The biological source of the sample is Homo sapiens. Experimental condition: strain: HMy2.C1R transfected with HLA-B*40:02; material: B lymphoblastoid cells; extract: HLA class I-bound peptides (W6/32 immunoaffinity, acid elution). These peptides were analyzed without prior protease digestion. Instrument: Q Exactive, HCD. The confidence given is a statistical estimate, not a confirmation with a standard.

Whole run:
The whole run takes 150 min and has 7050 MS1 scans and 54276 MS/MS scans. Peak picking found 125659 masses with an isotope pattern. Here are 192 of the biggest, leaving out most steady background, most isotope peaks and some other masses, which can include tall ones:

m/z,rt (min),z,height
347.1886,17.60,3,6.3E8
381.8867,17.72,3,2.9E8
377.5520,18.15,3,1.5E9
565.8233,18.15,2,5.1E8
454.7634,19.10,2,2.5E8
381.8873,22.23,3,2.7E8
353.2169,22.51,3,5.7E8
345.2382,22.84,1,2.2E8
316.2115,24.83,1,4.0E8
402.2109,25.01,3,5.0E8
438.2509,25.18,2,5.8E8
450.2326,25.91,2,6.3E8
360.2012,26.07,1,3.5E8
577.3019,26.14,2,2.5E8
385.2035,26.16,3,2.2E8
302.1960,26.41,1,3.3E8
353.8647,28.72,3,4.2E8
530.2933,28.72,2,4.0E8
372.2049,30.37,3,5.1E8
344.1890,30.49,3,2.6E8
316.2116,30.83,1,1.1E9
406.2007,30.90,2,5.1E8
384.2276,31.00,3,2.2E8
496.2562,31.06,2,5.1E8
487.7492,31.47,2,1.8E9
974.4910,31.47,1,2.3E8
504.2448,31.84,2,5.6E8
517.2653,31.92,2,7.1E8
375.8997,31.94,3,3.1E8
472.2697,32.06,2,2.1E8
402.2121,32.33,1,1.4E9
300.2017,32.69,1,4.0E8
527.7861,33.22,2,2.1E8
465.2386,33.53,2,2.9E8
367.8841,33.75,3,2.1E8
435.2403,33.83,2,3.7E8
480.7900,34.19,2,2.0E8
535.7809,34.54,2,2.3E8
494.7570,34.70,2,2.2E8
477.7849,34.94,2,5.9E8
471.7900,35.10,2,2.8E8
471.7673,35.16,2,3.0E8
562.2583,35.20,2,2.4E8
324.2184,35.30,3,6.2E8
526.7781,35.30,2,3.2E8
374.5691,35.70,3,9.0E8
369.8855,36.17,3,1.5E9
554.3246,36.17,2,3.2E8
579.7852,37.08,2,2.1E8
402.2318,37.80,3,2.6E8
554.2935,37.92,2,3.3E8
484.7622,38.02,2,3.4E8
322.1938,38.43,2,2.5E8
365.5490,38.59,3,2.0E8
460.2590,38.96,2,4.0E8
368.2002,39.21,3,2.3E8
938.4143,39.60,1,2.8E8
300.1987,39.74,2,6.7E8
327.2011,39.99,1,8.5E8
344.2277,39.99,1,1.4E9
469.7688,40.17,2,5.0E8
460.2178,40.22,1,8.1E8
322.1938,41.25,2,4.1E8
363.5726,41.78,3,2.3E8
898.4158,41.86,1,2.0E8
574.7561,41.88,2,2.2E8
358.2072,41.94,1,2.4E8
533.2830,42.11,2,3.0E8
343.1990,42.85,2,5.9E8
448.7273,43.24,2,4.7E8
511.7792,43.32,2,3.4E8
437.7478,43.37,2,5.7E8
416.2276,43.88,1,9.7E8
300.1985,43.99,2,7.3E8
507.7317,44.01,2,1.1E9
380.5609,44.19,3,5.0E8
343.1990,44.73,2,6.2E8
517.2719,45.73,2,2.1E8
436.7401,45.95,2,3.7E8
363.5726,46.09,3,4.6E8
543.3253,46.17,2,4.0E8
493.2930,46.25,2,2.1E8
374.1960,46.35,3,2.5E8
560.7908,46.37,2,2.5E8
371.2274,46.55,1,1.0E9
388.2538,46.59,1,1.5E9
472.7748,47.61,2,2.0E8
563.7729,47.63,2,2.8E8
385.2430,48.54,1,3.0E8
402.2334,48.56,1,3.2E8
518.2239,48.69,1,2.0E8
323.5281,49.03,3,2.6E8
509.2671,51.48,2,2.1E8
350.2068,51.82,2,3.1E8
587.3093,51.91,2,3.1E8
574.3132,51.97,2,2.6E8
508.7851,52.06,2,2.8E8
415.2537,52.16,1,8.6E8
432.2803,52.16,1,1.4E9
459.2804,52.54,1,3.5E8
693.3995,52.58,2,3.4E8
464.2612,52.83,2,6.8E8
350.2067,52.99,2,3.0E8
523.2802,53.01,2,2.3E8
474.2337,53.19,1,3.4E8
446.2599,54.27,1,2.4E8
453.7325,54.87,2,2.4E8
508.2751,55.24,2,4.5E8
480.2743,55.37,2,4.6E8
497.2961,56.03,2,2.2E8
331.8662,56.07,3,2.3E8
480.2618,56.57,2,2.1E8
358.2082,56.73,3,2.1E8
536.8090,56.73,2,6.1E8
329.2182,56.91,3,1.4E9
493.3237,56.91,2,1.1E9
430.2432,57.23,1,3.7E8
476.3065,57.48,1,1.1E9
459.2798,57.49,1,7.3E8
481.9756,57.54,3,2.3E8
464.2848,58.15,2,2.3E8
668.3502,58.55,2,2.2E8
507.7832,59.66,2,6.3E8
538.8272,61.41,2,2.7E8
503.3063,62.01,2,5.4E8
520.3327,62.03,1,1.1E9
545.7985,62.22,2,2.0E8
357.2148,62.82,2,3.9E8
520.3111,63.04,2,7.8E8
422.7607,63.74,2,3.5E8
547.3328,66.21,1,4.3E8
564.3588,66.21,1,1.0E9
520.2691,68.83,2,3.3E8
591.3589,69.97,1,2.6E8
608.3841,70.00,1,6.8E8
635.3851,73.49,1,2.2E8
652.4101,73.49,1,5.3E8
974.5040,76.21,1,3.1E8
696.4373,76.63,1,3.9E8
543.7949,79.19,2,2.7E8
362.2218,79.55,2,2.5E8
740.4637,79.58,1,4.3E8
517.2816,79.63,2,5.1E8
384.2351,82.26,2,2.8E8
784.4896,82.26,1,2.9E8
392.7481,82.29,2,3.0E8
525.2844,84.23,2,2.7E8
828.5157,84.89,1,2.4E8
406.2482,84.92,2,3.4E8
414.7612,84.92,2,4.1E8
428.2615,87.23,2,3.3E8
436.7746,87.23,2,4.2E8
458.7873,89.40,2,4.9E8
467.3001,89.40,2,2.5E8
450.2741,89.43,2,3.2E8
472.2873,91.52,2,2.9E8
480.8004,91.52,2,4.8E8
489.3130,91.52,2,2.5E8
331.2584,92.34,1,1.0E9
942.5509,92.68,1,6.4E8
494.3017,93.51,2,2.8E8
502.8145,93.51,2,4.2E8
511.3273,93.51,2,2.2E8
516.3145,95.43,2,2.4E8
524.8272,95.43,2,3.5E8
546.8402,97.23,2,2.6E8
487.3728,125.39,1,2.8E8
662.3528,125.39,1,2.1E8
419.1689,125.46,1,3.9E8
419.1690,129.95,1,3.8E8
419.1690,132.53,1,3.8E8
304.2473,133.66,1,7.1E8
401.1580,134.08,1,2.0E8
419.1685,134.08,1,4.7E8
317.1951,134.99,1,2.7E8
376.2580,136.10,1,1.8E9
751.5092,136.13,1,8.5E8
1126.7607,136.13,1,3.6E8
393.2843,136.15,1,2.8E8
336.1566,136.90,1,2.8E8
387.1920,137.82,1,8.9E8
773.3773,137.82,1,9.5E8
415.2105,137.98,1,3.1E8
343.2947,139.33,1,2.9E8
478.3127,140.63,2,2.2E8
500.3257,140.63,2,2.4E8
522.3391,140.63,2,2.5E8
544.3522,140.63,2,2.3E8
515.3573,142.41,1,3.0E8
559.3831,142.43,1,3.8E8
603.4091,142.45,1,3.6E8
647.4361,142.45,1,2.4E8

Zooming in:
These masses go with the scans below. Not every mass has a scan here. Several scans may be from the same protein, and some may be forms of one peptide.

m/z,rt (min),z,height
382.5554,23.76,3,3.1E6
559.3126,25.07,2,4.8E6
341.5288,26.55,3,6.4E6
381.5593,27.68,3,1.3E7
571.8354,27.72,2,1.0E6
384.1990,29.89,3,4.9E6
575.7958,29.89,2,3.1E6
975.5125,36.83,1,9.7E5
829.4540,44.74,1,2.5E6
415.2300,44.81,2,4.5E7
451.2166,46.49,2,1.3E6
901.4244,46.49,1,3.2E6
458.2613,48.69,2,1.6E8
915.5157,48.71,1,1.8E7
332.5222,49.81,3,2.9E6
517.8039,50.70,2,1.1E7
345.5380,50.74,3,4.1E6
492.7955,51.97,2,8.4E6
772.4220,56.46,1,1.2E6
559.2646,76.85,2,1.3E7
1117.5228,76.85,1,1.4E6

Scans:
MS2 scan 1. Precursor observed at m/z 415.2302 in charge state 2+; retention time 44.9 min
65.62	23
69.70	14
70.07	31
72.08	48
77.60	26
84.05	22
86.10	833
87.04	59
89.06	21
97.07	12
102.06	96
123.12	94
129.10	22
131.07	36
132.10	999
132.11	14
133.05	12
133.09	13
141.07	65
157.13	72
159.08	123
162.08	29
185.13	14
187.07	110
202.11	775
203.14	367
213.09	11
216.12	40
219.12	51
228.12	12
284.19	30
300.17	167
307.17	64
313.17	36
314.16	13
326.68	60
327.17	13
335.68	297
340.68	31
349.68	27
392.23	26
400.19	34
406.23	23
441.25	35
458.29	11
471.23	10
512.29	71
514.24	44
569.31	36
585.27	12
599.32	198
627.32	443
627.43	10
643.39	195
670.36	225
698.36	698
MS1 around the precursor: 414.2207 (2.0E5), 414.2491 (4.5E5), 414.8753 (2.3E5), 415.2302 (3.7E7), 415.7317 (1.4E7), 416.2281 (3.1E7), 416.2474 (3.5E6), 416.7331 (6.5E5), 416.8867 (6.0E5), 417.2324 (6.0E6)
Assigned peaks: 132.10 y1 +L; 203.14 y2 +A; 643.39 y7; 187.07 b2 +GE; 400.19 b4 +GR; 514.24 b6 +GG; 627.32 b7 +L; 314.16 b7++; 698.36 b8 +A; 349.68 b8++; 185.13 y2-H2O; 340.68 b8-H2O++; 159.08 a2; 599.32 a7; 670.36 a8; 406.23 precursor-H2O++; 84.05 E-H2O immonium; 86.10 L/I immonium; 102.06 E immonium
Likeliest peptide: GEGRGGLAL, very high
Protein: Arf-GAP with GTPase, ANK repeat and PH domain-containing protein 2 (AGAP2, Q99490)

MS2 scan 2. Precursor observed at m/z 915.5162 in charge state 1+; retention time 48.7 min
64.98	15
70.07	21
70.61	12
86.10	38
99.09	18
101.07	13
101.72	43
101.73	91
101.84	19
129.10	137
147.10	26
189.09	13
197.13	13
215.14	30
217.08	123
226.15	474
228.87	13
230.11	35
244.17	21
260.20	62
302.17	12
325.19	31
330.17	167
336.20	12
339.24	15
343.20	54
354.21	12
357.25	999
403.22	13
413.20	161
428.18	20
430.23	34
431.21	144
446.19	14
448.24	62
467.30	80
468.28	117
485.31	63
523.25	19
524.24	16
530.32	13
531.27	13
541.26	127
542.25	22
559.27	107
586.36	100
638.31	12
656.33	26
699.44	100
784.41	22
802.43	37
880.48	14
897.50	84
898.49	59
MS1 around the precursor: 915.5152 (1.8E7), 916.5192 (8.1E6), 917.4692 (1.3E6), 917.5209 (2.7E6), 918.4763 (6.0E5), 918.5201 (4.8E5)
Assigned peaks: 260.20 y2 +KL; 357.25 y3 +P; 485.31 y4 +Q; 586.36 y5 +T; 699.44 y6 +L; 217.08 b2 +SE; 330.17 b3 +L; 431.21 b4 +T; 559.27 b5 +Q; 656.33 b6 +P; 784.41 b7 +K; 339.24 y3-H2O; 467.30 y4-H2O; 468.28 y4-NH3; 413.20 b4-H2O; 541.26 b5-H2O; 542.25 b5-NH3; 638.31 b6-H2O; 189.09 a2; 302.17 a3; 403.22 a4; 531.27 a5; 897.50 precursor-H2O; 898.49 precursor-NH3; 197.13 internal LT-H2O; 215.14 internal LT; 226.15 internal PK; 230.11 internal TQ; 325.19 internal LTQ-H2O; 343.20 internal LTQ; 354.21 internal QPK; 70.07 P immonium; 86.10 L/I immonium; 101.07 Q immonium
Likeliest peptide: SELTQPKL, very high
Protein: Fatty acyl-CoA reductase 1 (FAR1, Q8WVX9)

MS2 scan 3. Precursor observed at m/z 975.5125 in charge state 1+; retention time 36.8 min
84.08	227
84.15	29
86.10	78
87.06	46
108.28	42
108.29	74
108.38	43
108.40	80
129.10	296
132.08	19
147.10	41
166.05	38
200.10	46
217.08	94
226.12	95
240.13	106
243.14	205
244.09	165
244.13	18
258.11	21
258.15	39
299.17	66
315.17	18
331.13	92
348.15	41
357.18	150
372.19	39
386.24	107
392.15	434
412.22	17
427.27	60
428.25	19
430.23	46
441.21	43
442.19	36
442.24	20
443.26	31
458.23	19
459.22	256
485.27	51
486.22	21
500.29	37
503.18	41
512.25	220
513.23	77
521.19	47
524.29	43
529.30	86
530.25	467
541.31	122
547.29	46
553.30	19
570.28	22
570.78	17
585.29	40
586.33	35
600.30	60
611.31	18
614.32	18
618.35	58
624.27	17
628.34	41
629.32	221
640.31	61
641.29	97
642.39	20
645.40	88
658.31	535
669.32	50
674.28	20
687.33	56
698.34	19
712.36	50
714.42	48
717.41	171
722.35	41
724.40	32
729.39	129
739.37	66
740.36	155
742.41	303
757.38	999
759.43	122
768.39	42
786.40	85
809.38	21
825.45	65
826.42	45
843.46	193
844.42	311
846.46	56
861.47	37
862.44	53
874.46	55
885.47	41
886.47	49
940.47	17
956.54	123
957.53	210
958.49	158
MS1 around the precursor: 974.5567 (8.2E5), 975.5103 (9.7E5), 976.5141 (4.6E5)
Assigned peaks: 645.40 y6; 759.43 y7 +N; 217.08 b2 +SE; 331.13 b3 +N; 459.22 b4 +K; 530.25 b5 +A; 658.31 b6 +Q; 757.38 b7 +V; 844.42 b8 +S; 428.25 y4-H2O; 742.41 y7-NH3; 441.21 b4-H2O; 442.19 b4-NH3; 512.25 b5-H2O; 513.23 b5-NH3; 640.31 b6-H2O; 641.29 b6-NH3; 739.37 b7-H2O; 740.36 b7-NH3; 729.39 a7; 958.49 precursor-NH3; 200.10 internal AQ; 243.14 internal NK; 244.09 internal EN; 299.17 internal AQV; 315.17 internal QVS; 372.19 internal ENK; 427.27 internal KAQV; 84.08 K-NH3 immonium; 86.10 L/I immonium; 87.06 N immonium
Likeliest peptide: SENKAQVSL, very high
Protein: Utrophin (UTRN, P46939)
Apparently also in the isolation window: KEKGGELTL, charge 1, m/z 974.55; its peaks: 258.15 b2; 386.24 b3; 443.26 b4; 500.29 b5; 629.32 b6; 717.41 y7; 843.46 b8; 846.46 y8

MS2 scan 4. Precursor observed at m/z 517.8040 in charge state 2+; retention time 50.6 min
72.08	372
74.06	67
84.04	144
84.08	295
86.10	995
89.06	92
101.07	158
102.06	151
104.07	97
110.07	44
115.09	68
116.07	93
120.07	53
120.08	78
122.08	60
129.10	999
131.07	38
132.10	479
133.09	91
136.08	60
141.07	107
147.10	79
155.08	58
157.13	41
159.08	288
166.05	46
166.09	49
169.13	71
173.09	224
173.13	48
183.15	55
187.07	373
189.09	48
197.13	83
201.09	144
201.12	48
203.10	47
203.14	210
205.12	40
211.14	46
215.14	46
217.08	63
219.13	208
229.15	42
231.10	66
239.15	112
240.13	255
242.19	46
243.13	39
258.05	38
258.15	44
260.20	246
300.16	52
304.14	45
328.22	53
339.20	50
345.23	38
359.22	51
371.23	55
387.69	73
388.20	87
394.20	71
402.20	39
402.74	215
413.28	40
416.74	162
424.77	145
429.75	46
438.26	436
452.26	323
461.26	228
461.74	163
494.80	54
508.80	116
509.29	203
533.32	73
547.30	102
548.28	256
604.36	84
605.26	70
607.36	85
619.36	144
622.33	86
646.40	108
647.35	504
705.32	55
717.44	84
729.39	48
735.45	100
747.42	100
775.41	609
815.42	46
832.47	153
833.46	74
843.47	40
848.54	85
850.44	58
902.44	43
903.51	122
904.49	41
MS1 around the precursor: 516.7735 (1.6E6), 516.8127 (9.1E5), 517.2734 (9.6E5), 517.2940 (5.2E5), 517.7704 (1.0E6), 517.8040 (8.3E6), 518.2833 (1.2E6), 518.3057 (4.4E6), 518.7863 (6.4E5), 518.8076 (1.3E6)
Assigned peaks: 132.10 y1 +L; 203.14 y2 +A; 413.28 y4 +PL; 607.36 y6 +HG; 735.45 y7 +K; 848.54 y8 +L; 424.77 y8++; 187.07 b2 +GE; 300.16 b3 +L; 622.33 b6 +KHG; 832.47 b8 +PL; 416.74 b8++; 903.51 b9 +A; 452.26 b9++; 547.30 b5-H2O; 548.28 b5-NH3; 159.08 a2; 508.80 precursor-H2O++; 509.29 precursor-NH3++; 339.20 internal GPLA; 371.23 internal ELK; 84.04 E-H2O immonium; 84.08 K-NH3 immonium; 86.10 L/I immonium; 102.06 E immonium; 110.07 H immonium
Likeliest peptide: GELKHGPLAL, very high
Protein: Glutamine--fructose-6-phosphate aminotransferase [isomerizing] 1 (GFPT1, Q06210) (or a close relative)

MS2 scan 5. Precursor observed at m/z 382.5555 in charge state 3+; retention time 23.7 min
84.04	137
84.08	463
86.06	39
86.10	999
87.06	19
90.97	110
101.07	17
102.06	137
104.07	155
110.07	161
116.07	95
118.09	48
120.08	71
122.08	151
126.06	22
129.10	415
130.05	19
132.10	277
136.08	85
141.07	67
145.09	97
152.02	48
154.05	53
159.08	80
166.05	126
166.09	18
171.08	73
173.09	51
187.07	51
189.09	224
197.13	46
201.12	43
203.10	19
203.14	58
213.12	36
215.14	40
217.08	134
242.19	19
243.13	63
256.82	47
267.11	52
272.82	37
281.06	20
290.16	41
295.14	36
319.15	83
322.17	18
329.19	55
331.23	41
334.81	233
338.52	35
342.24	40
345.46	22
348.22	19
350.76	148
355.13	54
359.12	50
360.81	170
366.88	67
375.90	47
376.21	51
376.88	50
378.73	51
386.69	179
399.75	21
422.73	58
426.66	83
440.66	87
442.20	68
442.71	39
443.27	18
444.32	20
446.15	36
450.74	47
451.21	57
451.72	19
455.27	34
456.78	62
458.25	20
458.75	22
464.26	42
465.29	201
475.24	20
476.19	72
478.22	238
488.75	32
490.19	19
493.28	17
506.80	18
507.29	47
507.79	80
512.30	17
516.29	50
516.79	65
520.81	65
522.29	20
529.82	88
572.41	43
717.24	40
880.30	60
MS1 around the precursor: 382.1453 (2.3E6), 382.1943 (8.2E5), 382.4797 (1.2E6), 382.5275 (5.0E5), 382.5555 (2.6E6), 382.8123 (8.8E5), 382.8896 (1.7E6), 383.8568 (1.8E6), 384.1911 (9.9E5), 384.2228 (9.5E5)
Assigned peaks: 132.10 y1 +L; 203.14 y2 +A; 331.23 y3 +K; 444.32 y4 +I; 572.41 y5 +K; 350.76 y6++ +K; 465.29 y8++ +ND; 529.82 y9++ +E; 217.08 b2 +SE; 446.15 b4 +ND; 507.79 b9++; 342.24 y6-NH3++; 456.78 y8-NH3++; 520.81 y9-H2O++; 189.09 a2; 376.88 precursor-NH3+++; 84.04 E-H2O immonium; 84.08 K-NH3 immonium; 86.10 L/I immonium; 87.06 N immonium; 102.06 E immonium
Likeliest peptide: SENDKKIKAL, very high
Protein: Structural maintenance of chromosomes protein 2 (SMC2, O95347)

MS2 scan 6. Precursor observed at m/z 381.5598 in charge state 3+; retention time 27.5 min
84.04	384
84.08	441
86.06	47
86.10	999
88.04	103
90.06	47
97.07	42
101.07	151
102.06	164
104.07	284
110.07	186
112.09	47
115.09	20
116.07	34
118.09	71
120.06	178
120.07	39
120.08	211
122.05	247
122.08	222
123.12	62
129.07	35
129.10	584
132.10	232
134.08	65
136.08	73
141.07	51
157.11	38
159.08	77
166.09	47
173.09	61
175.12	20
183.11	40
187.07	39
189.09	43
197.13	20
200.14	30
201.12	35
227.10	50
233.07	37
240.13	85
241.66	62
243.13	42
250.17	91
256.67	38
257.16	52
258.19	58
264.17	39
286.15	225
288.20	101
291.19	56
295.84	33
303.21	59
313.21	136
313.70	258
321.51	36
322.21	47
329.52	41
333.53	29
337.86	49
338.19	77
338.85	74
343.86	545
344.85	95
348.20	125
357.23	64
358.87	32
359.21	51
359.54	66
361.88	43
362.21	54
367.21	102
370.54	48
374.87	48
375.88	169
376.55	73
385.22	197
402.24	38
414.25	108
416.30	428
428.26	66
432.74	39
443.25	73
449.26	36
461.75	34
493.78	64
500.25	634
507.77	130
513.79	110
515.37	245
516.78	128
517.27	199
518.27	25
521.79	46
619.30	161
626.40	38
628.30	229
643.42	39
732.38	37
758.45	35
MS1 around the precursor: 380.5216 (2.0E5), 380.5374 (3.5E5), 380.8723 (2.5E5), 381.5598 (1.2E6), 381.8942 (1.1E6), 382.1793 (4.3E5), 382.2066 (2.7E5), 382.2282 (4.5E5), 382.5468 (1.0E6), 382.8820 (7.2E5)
Assigned peaks: 132.10 y1 +L; 288.20 y2 +R; 416.30 y3 +K; 515.37 y4 +V; 258.19 y4++; 643.42 y5 +Q; 322.21 y5++; 758.45 y6 +D; 286.15 b2 +RE; 385.22 b3 +V; 500.25 b4 +D; 628.30 b5 +Q; 200.14 y3-NH3++; 626.40 y5-NH3; 313.70 y5-NH3++; 367.21 b3-H2O; 357.23 a3; 375.88 precursor-NH3+++; 84.04 E-H2O immonium; 84.08 K-NH3 immonium; 86.10 L/I immonium; 88.04 D immonium; 101.07 Q immonium; 102.06 E immonium; 112.09 R-NH3 immonium
Likeliest peptide: REVDQVKRL, very high
Protein: Marginal zone B- and B1-cell-specific protein (MZB1, Q8WU39)

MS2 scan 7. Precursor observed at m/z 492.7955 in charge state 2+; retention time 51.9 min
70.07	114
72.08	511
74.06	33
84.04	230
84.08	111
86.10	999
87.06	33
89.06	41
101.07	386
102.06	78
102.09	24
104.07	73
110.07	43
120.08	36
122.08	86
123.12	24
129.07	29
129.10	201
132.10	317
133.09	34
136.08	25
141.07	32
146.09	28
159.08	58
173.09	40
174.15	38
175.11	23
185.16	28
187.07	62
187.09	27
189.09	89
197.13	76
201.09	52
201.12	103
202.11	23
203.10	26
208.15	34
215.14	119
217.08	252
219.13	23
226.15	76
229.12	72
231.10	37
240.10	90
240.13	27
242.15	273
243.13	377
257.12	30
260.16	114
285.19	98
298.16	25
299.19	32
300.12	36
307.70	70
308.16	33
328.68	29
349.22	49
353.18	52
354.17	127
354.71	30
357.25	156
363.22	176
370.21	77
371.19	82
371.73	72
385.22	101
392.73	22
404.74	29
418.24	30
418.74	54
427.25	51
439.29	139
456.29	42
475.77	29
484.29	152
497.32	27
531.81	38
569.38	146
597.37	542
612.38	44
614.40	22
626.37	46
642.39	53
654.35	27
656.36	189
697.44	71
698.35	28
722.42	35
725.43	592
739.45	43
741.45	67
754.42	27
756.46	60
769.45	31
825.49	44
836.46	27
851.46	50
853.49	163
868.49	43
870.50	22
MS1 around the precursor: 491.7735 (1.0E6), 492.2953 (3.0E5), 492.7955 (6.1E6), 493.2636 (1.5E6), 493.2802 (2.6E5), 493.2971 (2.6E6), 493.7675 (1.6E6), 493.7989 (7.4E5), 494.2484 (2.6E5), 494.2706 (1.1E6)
Assigned peaks: 132.10 y1 +L; 260.16 y2 +Q; 229.12 b2 +VE; 385.22 b3 +R; 484.29 b4 +V; 597.37 b5 +I; 299.19 b5++; 725.43 b6 +Q; 363.22 b6++; 853.49 b7 +Q; 427.25 b7++; 242.15 y2-H2O; 243.13 y2-NH3; 370.21 y3-H2O; 371.19 y3-NH3; 739.45 y6-NH3; 868.49 y7-NH3; 354.71 b6-NH3++; 836.46 b7-NH3; 418.24 b7-H2O++; 418.74 b7-NH3++; 201.12 a2; 456.29 a4; 569.38 a5; 697.44 a6; 825.49 a7; 257.12 internal QQ; 497.32 internal RVIQ; 72.08 V immonium; 84.04 E-H2O immonium; 86.10 L/I immonium; 101.07 Q immonium; 102.06 E immonium
Likeliest peptide: VERVIQQL, very high
Protein: Glutamine--fructose-6-phosphate aminotransferase [isomerizing] 1 (GFPT1, Q06210) (or a close relative)

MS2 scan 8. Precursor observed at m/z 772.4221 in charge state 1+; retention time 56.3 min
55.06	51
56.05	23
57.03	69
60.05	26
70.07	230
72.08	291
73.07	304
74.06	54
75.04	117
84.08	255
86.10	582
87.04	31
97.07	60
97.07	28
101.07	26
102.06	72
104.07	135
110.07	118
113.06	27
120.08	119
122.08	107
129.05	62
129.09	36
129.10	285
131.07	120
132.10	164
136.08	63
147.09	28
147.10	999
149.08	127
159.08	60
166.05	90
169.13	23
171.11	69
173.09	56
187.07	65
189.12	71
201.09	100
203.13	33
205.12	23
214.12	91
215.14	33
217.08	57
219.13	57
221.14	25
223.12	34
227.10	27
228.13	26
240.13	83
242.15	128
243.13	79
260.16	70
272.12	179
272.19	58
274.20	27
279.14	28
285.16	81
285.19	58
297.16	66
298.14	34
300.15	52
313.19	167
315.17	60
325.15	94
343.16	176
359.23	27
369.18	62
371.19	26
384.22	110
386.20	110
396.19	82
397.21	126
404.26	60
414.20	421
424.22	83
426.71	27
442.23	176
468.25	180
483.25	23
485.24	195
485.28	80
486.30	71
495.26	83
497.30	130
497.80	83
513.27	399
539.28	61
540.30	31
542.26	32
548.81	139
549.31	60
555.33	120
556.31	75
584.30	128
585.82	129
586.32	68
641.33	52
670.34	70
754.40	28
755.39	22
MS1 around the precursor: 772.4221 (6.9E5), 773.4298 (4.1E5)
Assigned peaks: 132.10 y1 +L; 189.12 y2 +G; 260.16 y3 +A; 359.23 y4 +V; 201.09 b2 +AE; 272.12 b3 +A; 343.16 b4 +A; 414.20 b5 +A; 513.27 b6 +V; 584.30 b7 +A; 641.33 b8 +G; 171.11 y2-H2O; 242.15 y3-H2O; 325.15 b4-H2O; 396.19 b5-H2O; 495.26 b6-H2O; 173.09 a2; 315.17 a4; 386.20 a5; 755.39 precursor-NH3; 214.12 internal AAA; 228.13 internal VAG; 313.19 internal AAAV; 72.08 V immonium; 86.10 L/I immonium; 102.06 E immonium
Likeliest peptide: AEAAAVAGL, very high
Protein: Arf-GAP with GTPase, ANK repeat and PH domain-containing protein 2 (AGAP2, Q99490)

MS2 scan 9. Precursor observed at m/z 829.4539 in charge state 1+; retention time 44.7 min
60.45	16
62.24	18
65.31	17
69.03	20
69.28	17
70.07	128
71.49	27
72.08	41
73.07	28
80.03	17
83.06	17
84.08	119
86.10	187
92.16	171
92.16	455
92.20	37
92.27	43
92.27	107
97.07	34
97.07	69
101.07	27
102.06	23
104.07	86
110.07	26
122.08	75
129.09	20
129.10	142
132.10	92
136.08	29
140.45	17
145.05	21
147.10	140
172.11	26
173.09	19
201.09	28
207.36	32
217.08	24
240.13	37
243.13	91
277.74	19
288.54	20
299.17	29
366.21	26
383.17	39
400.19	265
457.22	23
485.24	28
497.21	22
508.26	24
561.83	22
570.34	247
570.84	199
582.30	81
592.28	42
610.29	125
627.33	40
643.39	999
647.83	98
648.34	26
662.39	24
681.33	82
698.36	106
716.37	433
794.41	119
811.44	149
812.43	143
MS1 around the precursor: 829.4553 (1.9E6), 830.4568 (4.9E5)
The same neutral mass as scan 1, at another charge and at about the same time. Shared peaks include that scan's b4, b7, b8, y1 and y7.
Assigned peaks: 132.10 y1 +L; 643.39 y7; 400.19 b4; 457.22 b5 +G; 627.33 b7 +GL; 698.36 b8 +A; 383.17 b4-NH3; 497.21 b6-NH3; 610.29 b7-NH3; 681.33 b8-NH3; 811.44 precursor-H2O; 812.43 precursor-NH3; 299.17 internal GGLA; 86.10 L/I immonium; 102.06 E immonium
Likeliest peptide: GEGRGGLAL, very high
Protein: Arf-GAP with GTPase, ANK repeat and PH domain-containing protein 2 (AGAP2, Q99490)

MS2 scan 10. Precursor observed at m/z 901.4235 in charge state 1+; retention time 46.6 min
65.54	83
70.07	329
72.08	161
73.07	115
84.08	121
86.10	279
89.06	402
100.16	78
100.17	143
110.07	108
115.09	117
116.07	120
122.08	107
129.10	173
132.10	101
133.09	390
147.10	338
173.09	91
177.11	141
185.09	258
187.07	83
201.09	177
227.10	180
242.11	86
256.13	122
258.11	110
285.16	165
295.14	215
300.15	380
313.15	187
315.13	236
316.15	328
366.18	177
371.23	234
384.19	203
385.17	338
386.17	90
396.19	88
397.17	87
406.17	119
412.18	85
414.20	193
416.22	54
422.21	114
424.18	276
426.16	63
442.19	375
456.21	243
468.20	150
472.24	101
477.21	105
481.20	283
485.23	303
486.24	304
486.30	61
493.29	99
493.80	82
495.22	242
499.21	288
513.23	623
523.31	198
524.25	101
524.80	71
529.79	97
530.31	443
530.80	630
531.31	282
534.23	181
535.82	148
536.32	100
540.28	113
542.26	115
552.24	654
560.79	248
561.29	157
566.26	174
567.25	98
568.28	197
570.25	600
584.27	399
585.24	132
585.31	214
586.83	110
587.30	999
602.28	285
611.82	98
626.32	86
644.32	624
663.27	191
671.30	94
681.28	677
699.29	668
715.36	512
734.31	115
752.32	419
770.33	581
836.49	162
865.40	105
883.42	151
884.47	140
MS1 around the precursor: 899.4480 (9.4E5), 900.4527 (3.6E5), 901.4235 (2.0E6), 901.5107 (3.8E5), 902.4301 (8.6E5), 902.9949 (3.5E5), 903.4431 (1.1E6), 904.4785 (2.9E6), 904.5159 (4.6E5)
Assigned peaks: 132.10 y1 +L; 587.30 y6; 644.32 y7 +G; 715.36 y8 +A; 187.07 b2 +GE; 258.11 b3 +A; 315.13 b4 +G; 412.18 b5 +P; 499.21 b6 +S; 570.25 b7 +A; 699.29 b8 +E; 770.33 b9 +A; 626.32 y7-H2O; 481.20 b6-H2O; 552.24 b7-H2O; 681.28 b8-H2O; 752.32 b9-H2O; 384.19 a5; 542.26 a7; 671.30 a8; 883.42 precursor-H2O; 242.11 internal GPS; 256.13 internal PSA; 313.15 internal AGPS; 385.17 internal PSAE; 456.21 internal PSAEA; 70.07 P immonium; 86.10 L/I immonium
Likeliest peptide: GEAGPSAEAL, very high
Protein: Nucleus accumbens-associated protein 1 (NACC1, Q96RE7)

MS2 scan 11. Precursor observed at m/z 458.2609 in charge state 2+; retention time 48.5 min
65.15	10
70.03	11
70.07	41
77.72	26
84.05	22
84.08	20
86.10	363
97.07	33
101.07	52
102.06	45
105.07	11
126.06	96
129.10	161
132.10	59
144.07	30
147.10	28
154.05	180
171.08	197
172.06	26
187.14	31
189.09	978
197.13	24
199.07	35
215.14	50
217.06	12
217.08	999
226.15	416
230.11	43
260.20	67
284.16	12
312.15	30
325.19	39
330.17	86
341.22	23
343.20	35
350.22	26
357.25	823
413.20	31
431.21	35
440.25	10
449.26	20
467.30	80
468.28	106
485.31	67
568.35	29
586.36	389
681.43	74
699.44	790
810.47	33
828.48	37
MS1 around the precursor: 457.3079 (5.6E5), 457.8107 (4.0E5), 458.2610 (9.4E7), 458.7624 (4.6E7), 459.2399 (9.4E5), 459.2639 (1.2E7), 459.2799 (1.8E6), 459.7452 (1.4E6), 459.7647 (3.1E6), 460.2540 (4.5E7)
Same neutral mass as scan 2, at another charge and at about the same time. Shared peaks include scan 2's b2, b3, b4, y2, y3, y4, y5 and y6.
Assigned peaks: 132.10 y1 +L; 260.20 y2 +K; 357.25 y3 +P; 485.31 y4 +Q; 586.36 y5 +T; 699.44 y6 +L; 350.22 y6++; 828.48 y7 +E; 217.08 b2 +SE; 330.17 b3 +L; 431.21 b4 +T; 467.30 y4-H2O; 468.28 y4-NH3; 568.35 y5-H2O; 681.43 y6-H2O; 341.22 y6-H2O++; 810.47 y7-H2O; 199.07 b2-H2O; 312.15 b3-H2O; 413.20 b4-H2O; 189.09 a2; 449.26 precursor-H2O++; 187.14 internal LT-CO; 197.13 internal LT-H2O; 215.14 internal LT; 226.15 internal PK; 230.11 internal TQ; 325.19 internal LTQ-H2O; 343.20 internal LTQ; 440.25 internal LTQP; 70.07 P immonium; 84.05 E-H2O immonium; 84.08 K-NH3 immonium; 86.10 L/I immonium; 101.07 Q immonium; 102.06 E immonium
Likeliest peptide: SELTQPKL, very high
Protein: Fatty acyl-CoA reductase 1 (FAR1, Q8WVX9)

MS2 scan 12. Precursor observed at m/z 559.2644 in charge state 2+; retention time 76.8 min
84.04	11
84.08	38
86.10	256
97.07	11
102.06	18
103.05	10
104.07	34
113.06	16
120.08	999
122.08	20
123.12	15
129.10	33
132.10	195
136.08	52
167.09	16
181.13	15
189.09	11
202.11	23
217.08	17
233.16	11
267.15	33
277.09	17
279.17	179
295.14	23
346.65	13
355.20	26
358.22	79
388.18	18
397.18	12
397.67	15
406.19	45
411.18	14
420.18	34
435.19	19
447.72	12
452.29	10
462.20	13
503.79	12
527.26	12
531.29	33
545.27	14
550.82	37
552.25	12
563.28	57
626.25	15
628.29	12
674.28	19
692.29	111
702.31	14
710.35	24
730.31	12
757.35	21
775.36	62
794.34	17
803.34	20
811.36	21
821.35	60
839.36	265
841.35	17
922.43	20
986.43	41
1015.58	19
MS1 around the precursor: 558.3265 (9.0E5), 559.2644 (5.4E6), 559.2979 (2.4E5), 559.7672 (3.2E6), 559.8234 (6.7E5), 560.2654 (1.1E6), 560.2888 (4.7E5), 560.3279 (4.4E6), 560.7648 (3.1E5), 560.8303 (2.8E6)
Assigned peaks: 132.10 y1 +L; 279.17 y2 +F; 277.09 b2 +M[+15.9949]E; 462.20 b4 +KG; 692.29 b6 +TE; 346.65 b6++; 839.36 b7 +F; 420.18 b7++; 986.43 b8 +F; 628.29 b6-CH4SO; 674.28 b6-H2O; 775.36 b7-CH4SO; 821.35 b7-H2O; 411.18 b7-H2O++; 922.43 b8-CH4SO; 811.36 a7; 435.19 internal GTEF; 84.04 E-H2O immonium; 84.08 K-NH3 immonium; 86.10 L/I immonium; 102.06 E immonium; 120.08 F immonium
Likeliest peptide: M[+15.9949]EKGTEFFL, very high
Protein: Nucleus accumbens-associated protein 1 (NACC1, Q96RE7)

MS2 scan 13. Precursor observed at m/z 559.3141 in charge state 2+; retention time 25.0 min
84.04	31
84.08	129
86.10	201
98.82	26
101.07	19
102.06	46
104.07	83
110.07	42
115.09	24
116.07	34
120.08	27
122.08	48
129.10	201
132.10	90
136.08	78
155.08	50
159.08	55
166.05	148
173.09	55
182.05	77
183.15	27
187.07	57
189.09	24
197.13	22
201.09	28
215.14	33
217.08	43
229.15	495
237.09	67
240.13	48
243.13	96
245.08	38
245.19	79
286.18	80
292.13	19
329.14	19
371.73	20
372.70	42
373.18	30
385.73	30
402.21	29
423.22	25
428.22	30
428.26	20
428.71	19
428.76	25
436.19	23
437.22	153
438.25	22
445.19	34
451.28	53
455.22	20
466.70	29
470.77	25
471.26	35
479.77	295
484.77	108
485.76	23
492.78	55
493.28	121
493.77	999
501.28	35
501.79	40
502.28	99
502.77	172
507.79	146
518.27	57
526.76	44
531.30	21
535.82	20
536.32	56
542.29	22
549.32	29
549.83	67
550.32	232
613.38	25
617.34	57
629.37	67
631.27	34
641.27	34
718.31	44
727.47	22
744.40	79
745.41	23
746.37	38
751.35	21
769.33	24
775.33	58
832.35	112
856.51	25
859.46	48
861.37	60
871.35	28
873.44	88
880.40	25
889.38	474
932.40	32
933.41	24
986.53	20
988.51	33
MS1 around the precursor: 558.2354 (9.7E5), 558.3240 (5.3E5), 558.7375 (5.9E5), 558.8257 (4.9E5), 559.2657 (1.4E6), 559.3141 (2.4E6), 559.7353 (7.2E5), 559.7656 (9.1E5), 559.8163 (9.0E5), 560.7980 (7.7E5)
Assigned peaks: 132.10 y1 +L; 245.19 y2 +L; 617.34 y5 +KDE; 451.28 y7++ +RK; 217.08 b2 +SE; 373.18 b3 +R; 501.28 b4 +K; 629.37 b5 +K; 744.40 b6 +D; 372.70 b6++; 873.44 b7 +E; 437.22 b7++; 986.53 b8 +L; 493.77 b8++; 428.22 b7-H2O++; 428.71 b7-NH3++; 484.77 b8-H2O++; 189.09 a2; 550.32 precursor-H2O++; 84.04 E-H2O immonium; 84.08 K-NH3 immonium; 86.10 L/I immonium; 102.06 E immonium
Likeliest peptide: SERKKDELL, very high
Protein: tRNA (guanosine(18)-2'-O)-methyltransferase TARBP1 (TARBP1, Q13395)

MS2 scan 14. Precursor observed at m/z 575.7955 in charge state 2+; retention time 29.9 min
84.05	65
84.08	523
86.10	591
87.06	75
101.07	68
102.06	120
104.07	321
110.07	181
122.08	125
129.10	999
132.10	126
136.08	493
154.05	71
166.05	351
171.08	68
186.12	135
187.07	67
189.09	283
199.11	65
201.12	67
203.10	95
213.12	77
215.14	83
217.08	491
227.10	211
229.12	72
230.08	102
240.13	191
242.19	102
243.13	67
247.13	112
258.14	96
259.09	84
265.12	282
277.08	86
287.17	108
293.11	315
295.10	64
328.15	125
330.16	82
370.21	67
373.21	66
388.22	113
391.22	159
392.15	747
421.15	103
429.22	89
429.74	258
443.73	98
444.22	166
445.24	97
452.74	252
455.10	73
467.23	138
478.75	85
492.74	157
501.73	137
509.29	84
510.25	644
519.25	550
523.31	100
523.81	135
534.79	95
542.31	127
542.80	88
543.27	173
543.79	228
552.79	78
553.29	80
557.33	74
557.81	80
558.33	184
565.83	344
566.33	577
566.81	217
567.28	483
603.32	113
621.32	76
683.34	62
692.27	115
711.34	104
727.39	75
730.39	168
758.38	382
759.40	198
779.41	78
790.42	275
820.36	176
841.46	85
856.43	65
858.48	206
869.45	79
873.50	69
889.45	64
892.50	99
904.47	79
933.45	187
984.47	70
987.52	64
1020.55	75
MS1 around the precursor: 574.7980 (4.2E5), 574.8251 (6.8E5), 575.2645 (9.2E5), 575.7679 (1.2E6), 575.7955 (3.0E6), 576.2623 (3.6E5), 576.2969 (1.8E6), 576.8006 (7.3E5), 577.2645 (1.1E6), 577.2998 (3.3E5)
Assigned peaks: 132.10 y1 +L; 247.13 y2 +D; 858.48 y7; 429.74 y7++; 987.52 y8 +E; 293.11 b2 +YE; 790.42 b6; 904.47 b7 +N; 452.74 b7++; 510.25 b8++ +D; 229.12 y2-H2O; 443.73 b7-H2O++; 444.22 b7-NH3++; 501.73 b8-NH3++; 265.12 a2; 567.28 precursor-NH3++; 84.05 E-H2O immonium; 84.08 K-NH3 immonium; 86.10 L/I immonium; 87.06 N immonium; 102.06 E immonium; 136.08 Y immonium
Likeliest peptide: YEVRNKNDL, very high
Protein: Caspase-3 (CASP3, P42574)

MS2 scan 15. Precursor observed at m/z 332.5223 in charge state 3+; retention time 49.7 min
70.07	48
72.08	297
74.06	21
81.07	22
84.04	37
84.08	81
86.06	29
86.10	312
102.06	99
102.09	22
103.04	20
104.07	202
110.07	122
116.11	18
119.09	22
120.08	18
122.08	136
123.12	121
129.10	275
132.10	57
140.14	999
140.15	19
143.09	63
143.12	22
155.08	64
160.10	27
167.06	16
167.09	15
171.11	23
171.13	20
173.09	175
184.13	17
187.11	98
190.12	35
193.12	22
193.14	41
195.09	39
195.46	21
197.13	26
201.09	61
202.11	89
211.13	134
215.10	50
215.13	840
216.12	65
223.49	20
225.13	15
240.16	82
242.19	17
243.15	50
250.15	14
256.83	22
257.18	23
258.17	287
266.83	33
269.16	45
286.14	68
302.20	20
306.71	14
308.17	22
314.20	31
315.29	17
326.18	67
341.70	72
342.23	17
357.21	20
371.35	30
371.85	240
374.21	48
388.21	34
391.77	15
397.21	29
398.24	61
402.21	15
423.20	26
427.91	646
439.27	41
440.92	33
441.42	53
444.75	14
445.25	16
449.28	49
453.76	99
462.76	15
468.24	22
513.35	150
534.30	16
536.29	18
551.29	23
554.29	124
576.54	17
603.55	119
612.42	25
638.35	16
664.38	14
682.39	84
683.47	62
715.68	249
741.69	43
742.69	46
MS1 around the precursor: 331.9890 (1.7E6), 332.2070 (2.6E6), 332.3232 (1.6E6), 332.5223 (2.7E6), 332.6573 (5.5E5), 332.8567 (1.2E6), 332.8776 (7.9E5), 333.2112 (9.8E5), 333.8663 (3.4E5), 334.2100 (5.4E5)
Assigned peaks: 132.10 y1 +L; 269.16 y2 +H; 326.18 y3 +G; 439.27 y4 +I; 554.29 y5 +D; 682.39 y6 +K; 341.70 y6++; 398.24 y7++ +I; 462.76 y8++ +E; 201.09 b2 +AE; 308.17 y3-H2O; 536.29 y5-H2O; 664.38 y6-H2O; 453.76 y8-H2O++; 173.09 a2; 84.04 E-H2O immonium; 84.08 K-NH3 immonium; 86.10 L/I immonium; 102.06 E immonium; 110.07 H immonium
Likeliest peptide: AEIKDIGHL, very high
Protein: RING finger protein 227 (RNF227, A6NIN4)

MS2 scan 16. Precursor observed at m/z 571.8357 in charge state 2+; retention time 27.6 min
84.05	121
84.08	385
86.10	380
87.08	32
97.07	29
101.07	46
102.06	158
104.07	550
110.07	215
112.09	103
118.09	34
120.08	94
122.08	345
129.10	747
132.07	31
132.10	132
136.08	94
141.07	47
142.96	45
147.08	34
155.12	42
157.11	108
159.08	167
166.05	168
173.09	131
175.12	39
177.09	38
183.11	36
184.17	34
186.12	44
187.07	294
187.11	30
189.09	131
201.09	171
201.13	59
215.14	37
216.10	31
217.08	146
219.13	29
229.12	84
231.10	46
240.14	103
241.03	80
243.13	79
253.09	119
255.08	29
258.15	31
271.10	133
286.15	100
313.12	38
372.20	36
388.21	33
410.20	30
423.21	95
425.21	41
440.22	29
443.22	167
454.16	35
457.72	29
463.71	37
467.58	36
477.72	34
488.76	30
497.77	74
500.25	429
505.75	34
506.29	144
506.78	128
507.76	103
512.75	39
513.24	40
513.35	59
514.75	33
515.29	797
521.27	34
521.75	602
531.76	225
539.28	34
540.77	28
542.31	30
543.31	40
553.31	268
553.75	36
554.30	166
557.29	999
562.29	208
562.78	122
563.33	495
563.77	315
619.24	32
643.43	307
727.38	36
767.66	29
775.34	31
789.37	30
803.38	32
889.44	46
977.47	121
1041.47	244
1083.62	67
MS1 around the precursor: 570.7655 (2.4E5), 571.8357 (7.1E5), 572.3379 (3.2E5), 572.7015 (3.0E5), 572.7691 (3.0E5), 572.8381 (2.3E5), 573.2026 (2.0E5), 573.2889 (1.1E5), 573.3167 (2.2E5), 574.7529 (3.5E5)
Same neutral mass as scan 6, in a different charge state and at about the same time. The peaks in common include scan 6's b2, b4, y1 and y5.
Assigned peaks: 132.10 y1 +L; 643.43 y5; 286.15 b2 +RE; 500.25 b4 +VD; 727.38 b6 +QV; 506.29 b8++ +KR; 497.77 b8-NH3++; 563.33 precursor-NH3++; 84.05 E-H2O immonium; 84.08 K-NH3 immonium; 86.10 L/I immonium; 101.07 Q immonium; 102.06 E immonium; 112.09 R-NH3 immonium
Likeliest peptide: REVDQVKRL, low
Protein: Marginal zone B- and B1-cell-specific protein (MZB1, Q8WU39), if the peptide is right

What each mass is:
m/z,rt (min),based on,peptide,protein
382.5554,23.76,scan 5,SENDKKIKAL,SMC2
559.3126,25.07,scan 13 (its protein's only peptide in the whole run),SERKKDELL,TARBP1 (rests on one peptide)
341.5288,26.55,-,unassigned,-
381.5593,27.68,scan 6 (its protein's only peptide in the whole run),REVDQVKRL,MZB1 (rests on one peptide)
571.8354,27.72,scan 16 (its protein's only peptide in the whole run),REVDQVKRL (uncertain),"MZB1, if the peptide is right (rests on one peptide)"
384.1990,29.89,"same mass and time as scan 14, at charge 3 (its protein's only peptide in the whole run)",YEVRNKNDL,CASP3 (rests on one peptide)
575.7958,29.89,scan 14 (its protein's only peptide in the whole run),YEVRNKNDL,CASP3 (rests on one peptide)
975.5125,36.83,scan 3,SENKAQVSL,UTRN
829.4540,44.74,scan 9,GEGRGGLAL,AGAP2
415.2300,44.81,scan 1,GEGRGGLAL,AGAP2
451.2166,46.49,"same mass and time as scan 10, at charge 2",GEAGPSAEAL,NACC1
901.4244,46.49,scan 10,GEAGPSAEAL,NACC1
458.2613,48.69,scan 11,SELTQPKL,FAR1
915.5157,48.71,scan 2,SELTQPKL,FAR1
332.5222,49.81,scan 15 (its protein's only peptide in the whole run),AEIKDIGHL,RNF227 (rests on one peptide)
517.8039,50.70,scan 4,GELKHGPLAL,GFPT1 (or a close relative)
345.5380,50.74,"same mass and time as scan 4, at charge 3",GELKHGPLAL,GFPT1 (or a close relative)
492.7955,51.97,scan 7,VERVIQQL,GFPT1 (or a close relative)
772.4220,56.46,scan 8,AEAAAVAGL,AGAP2
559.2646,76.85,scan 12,M[+15.9949]EKGTEFFL,NACC1
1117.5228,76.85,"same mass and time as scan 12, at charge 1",M[+15.9949]EKGTEFFL,NACC1

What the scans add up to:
- Scans 1, 8 and 9: 2 peptides of Arf-GAP with GTPase, ANK repeat and PH domain-containing protein 2 (AGAP2, Q99490). These scans cover residues 502-510 and 625-633 of its 1192 residues.
- Scans 4 and 7: 2 peptides of Glutamine--fructose-6-phosphate aminotransferase [isomerizing] 1 (GFPT1, Q06210). These scans cover residues 174-181 and 591-600 of its 699 residues. Each could also come from a close relative.
- Scans 10 and 12: 2 peptides of Nucleus accumbens-associated protein 1 (NACC1, Q96RE7). These scans cover residues 113-121 and 517-526 of its 527 residues.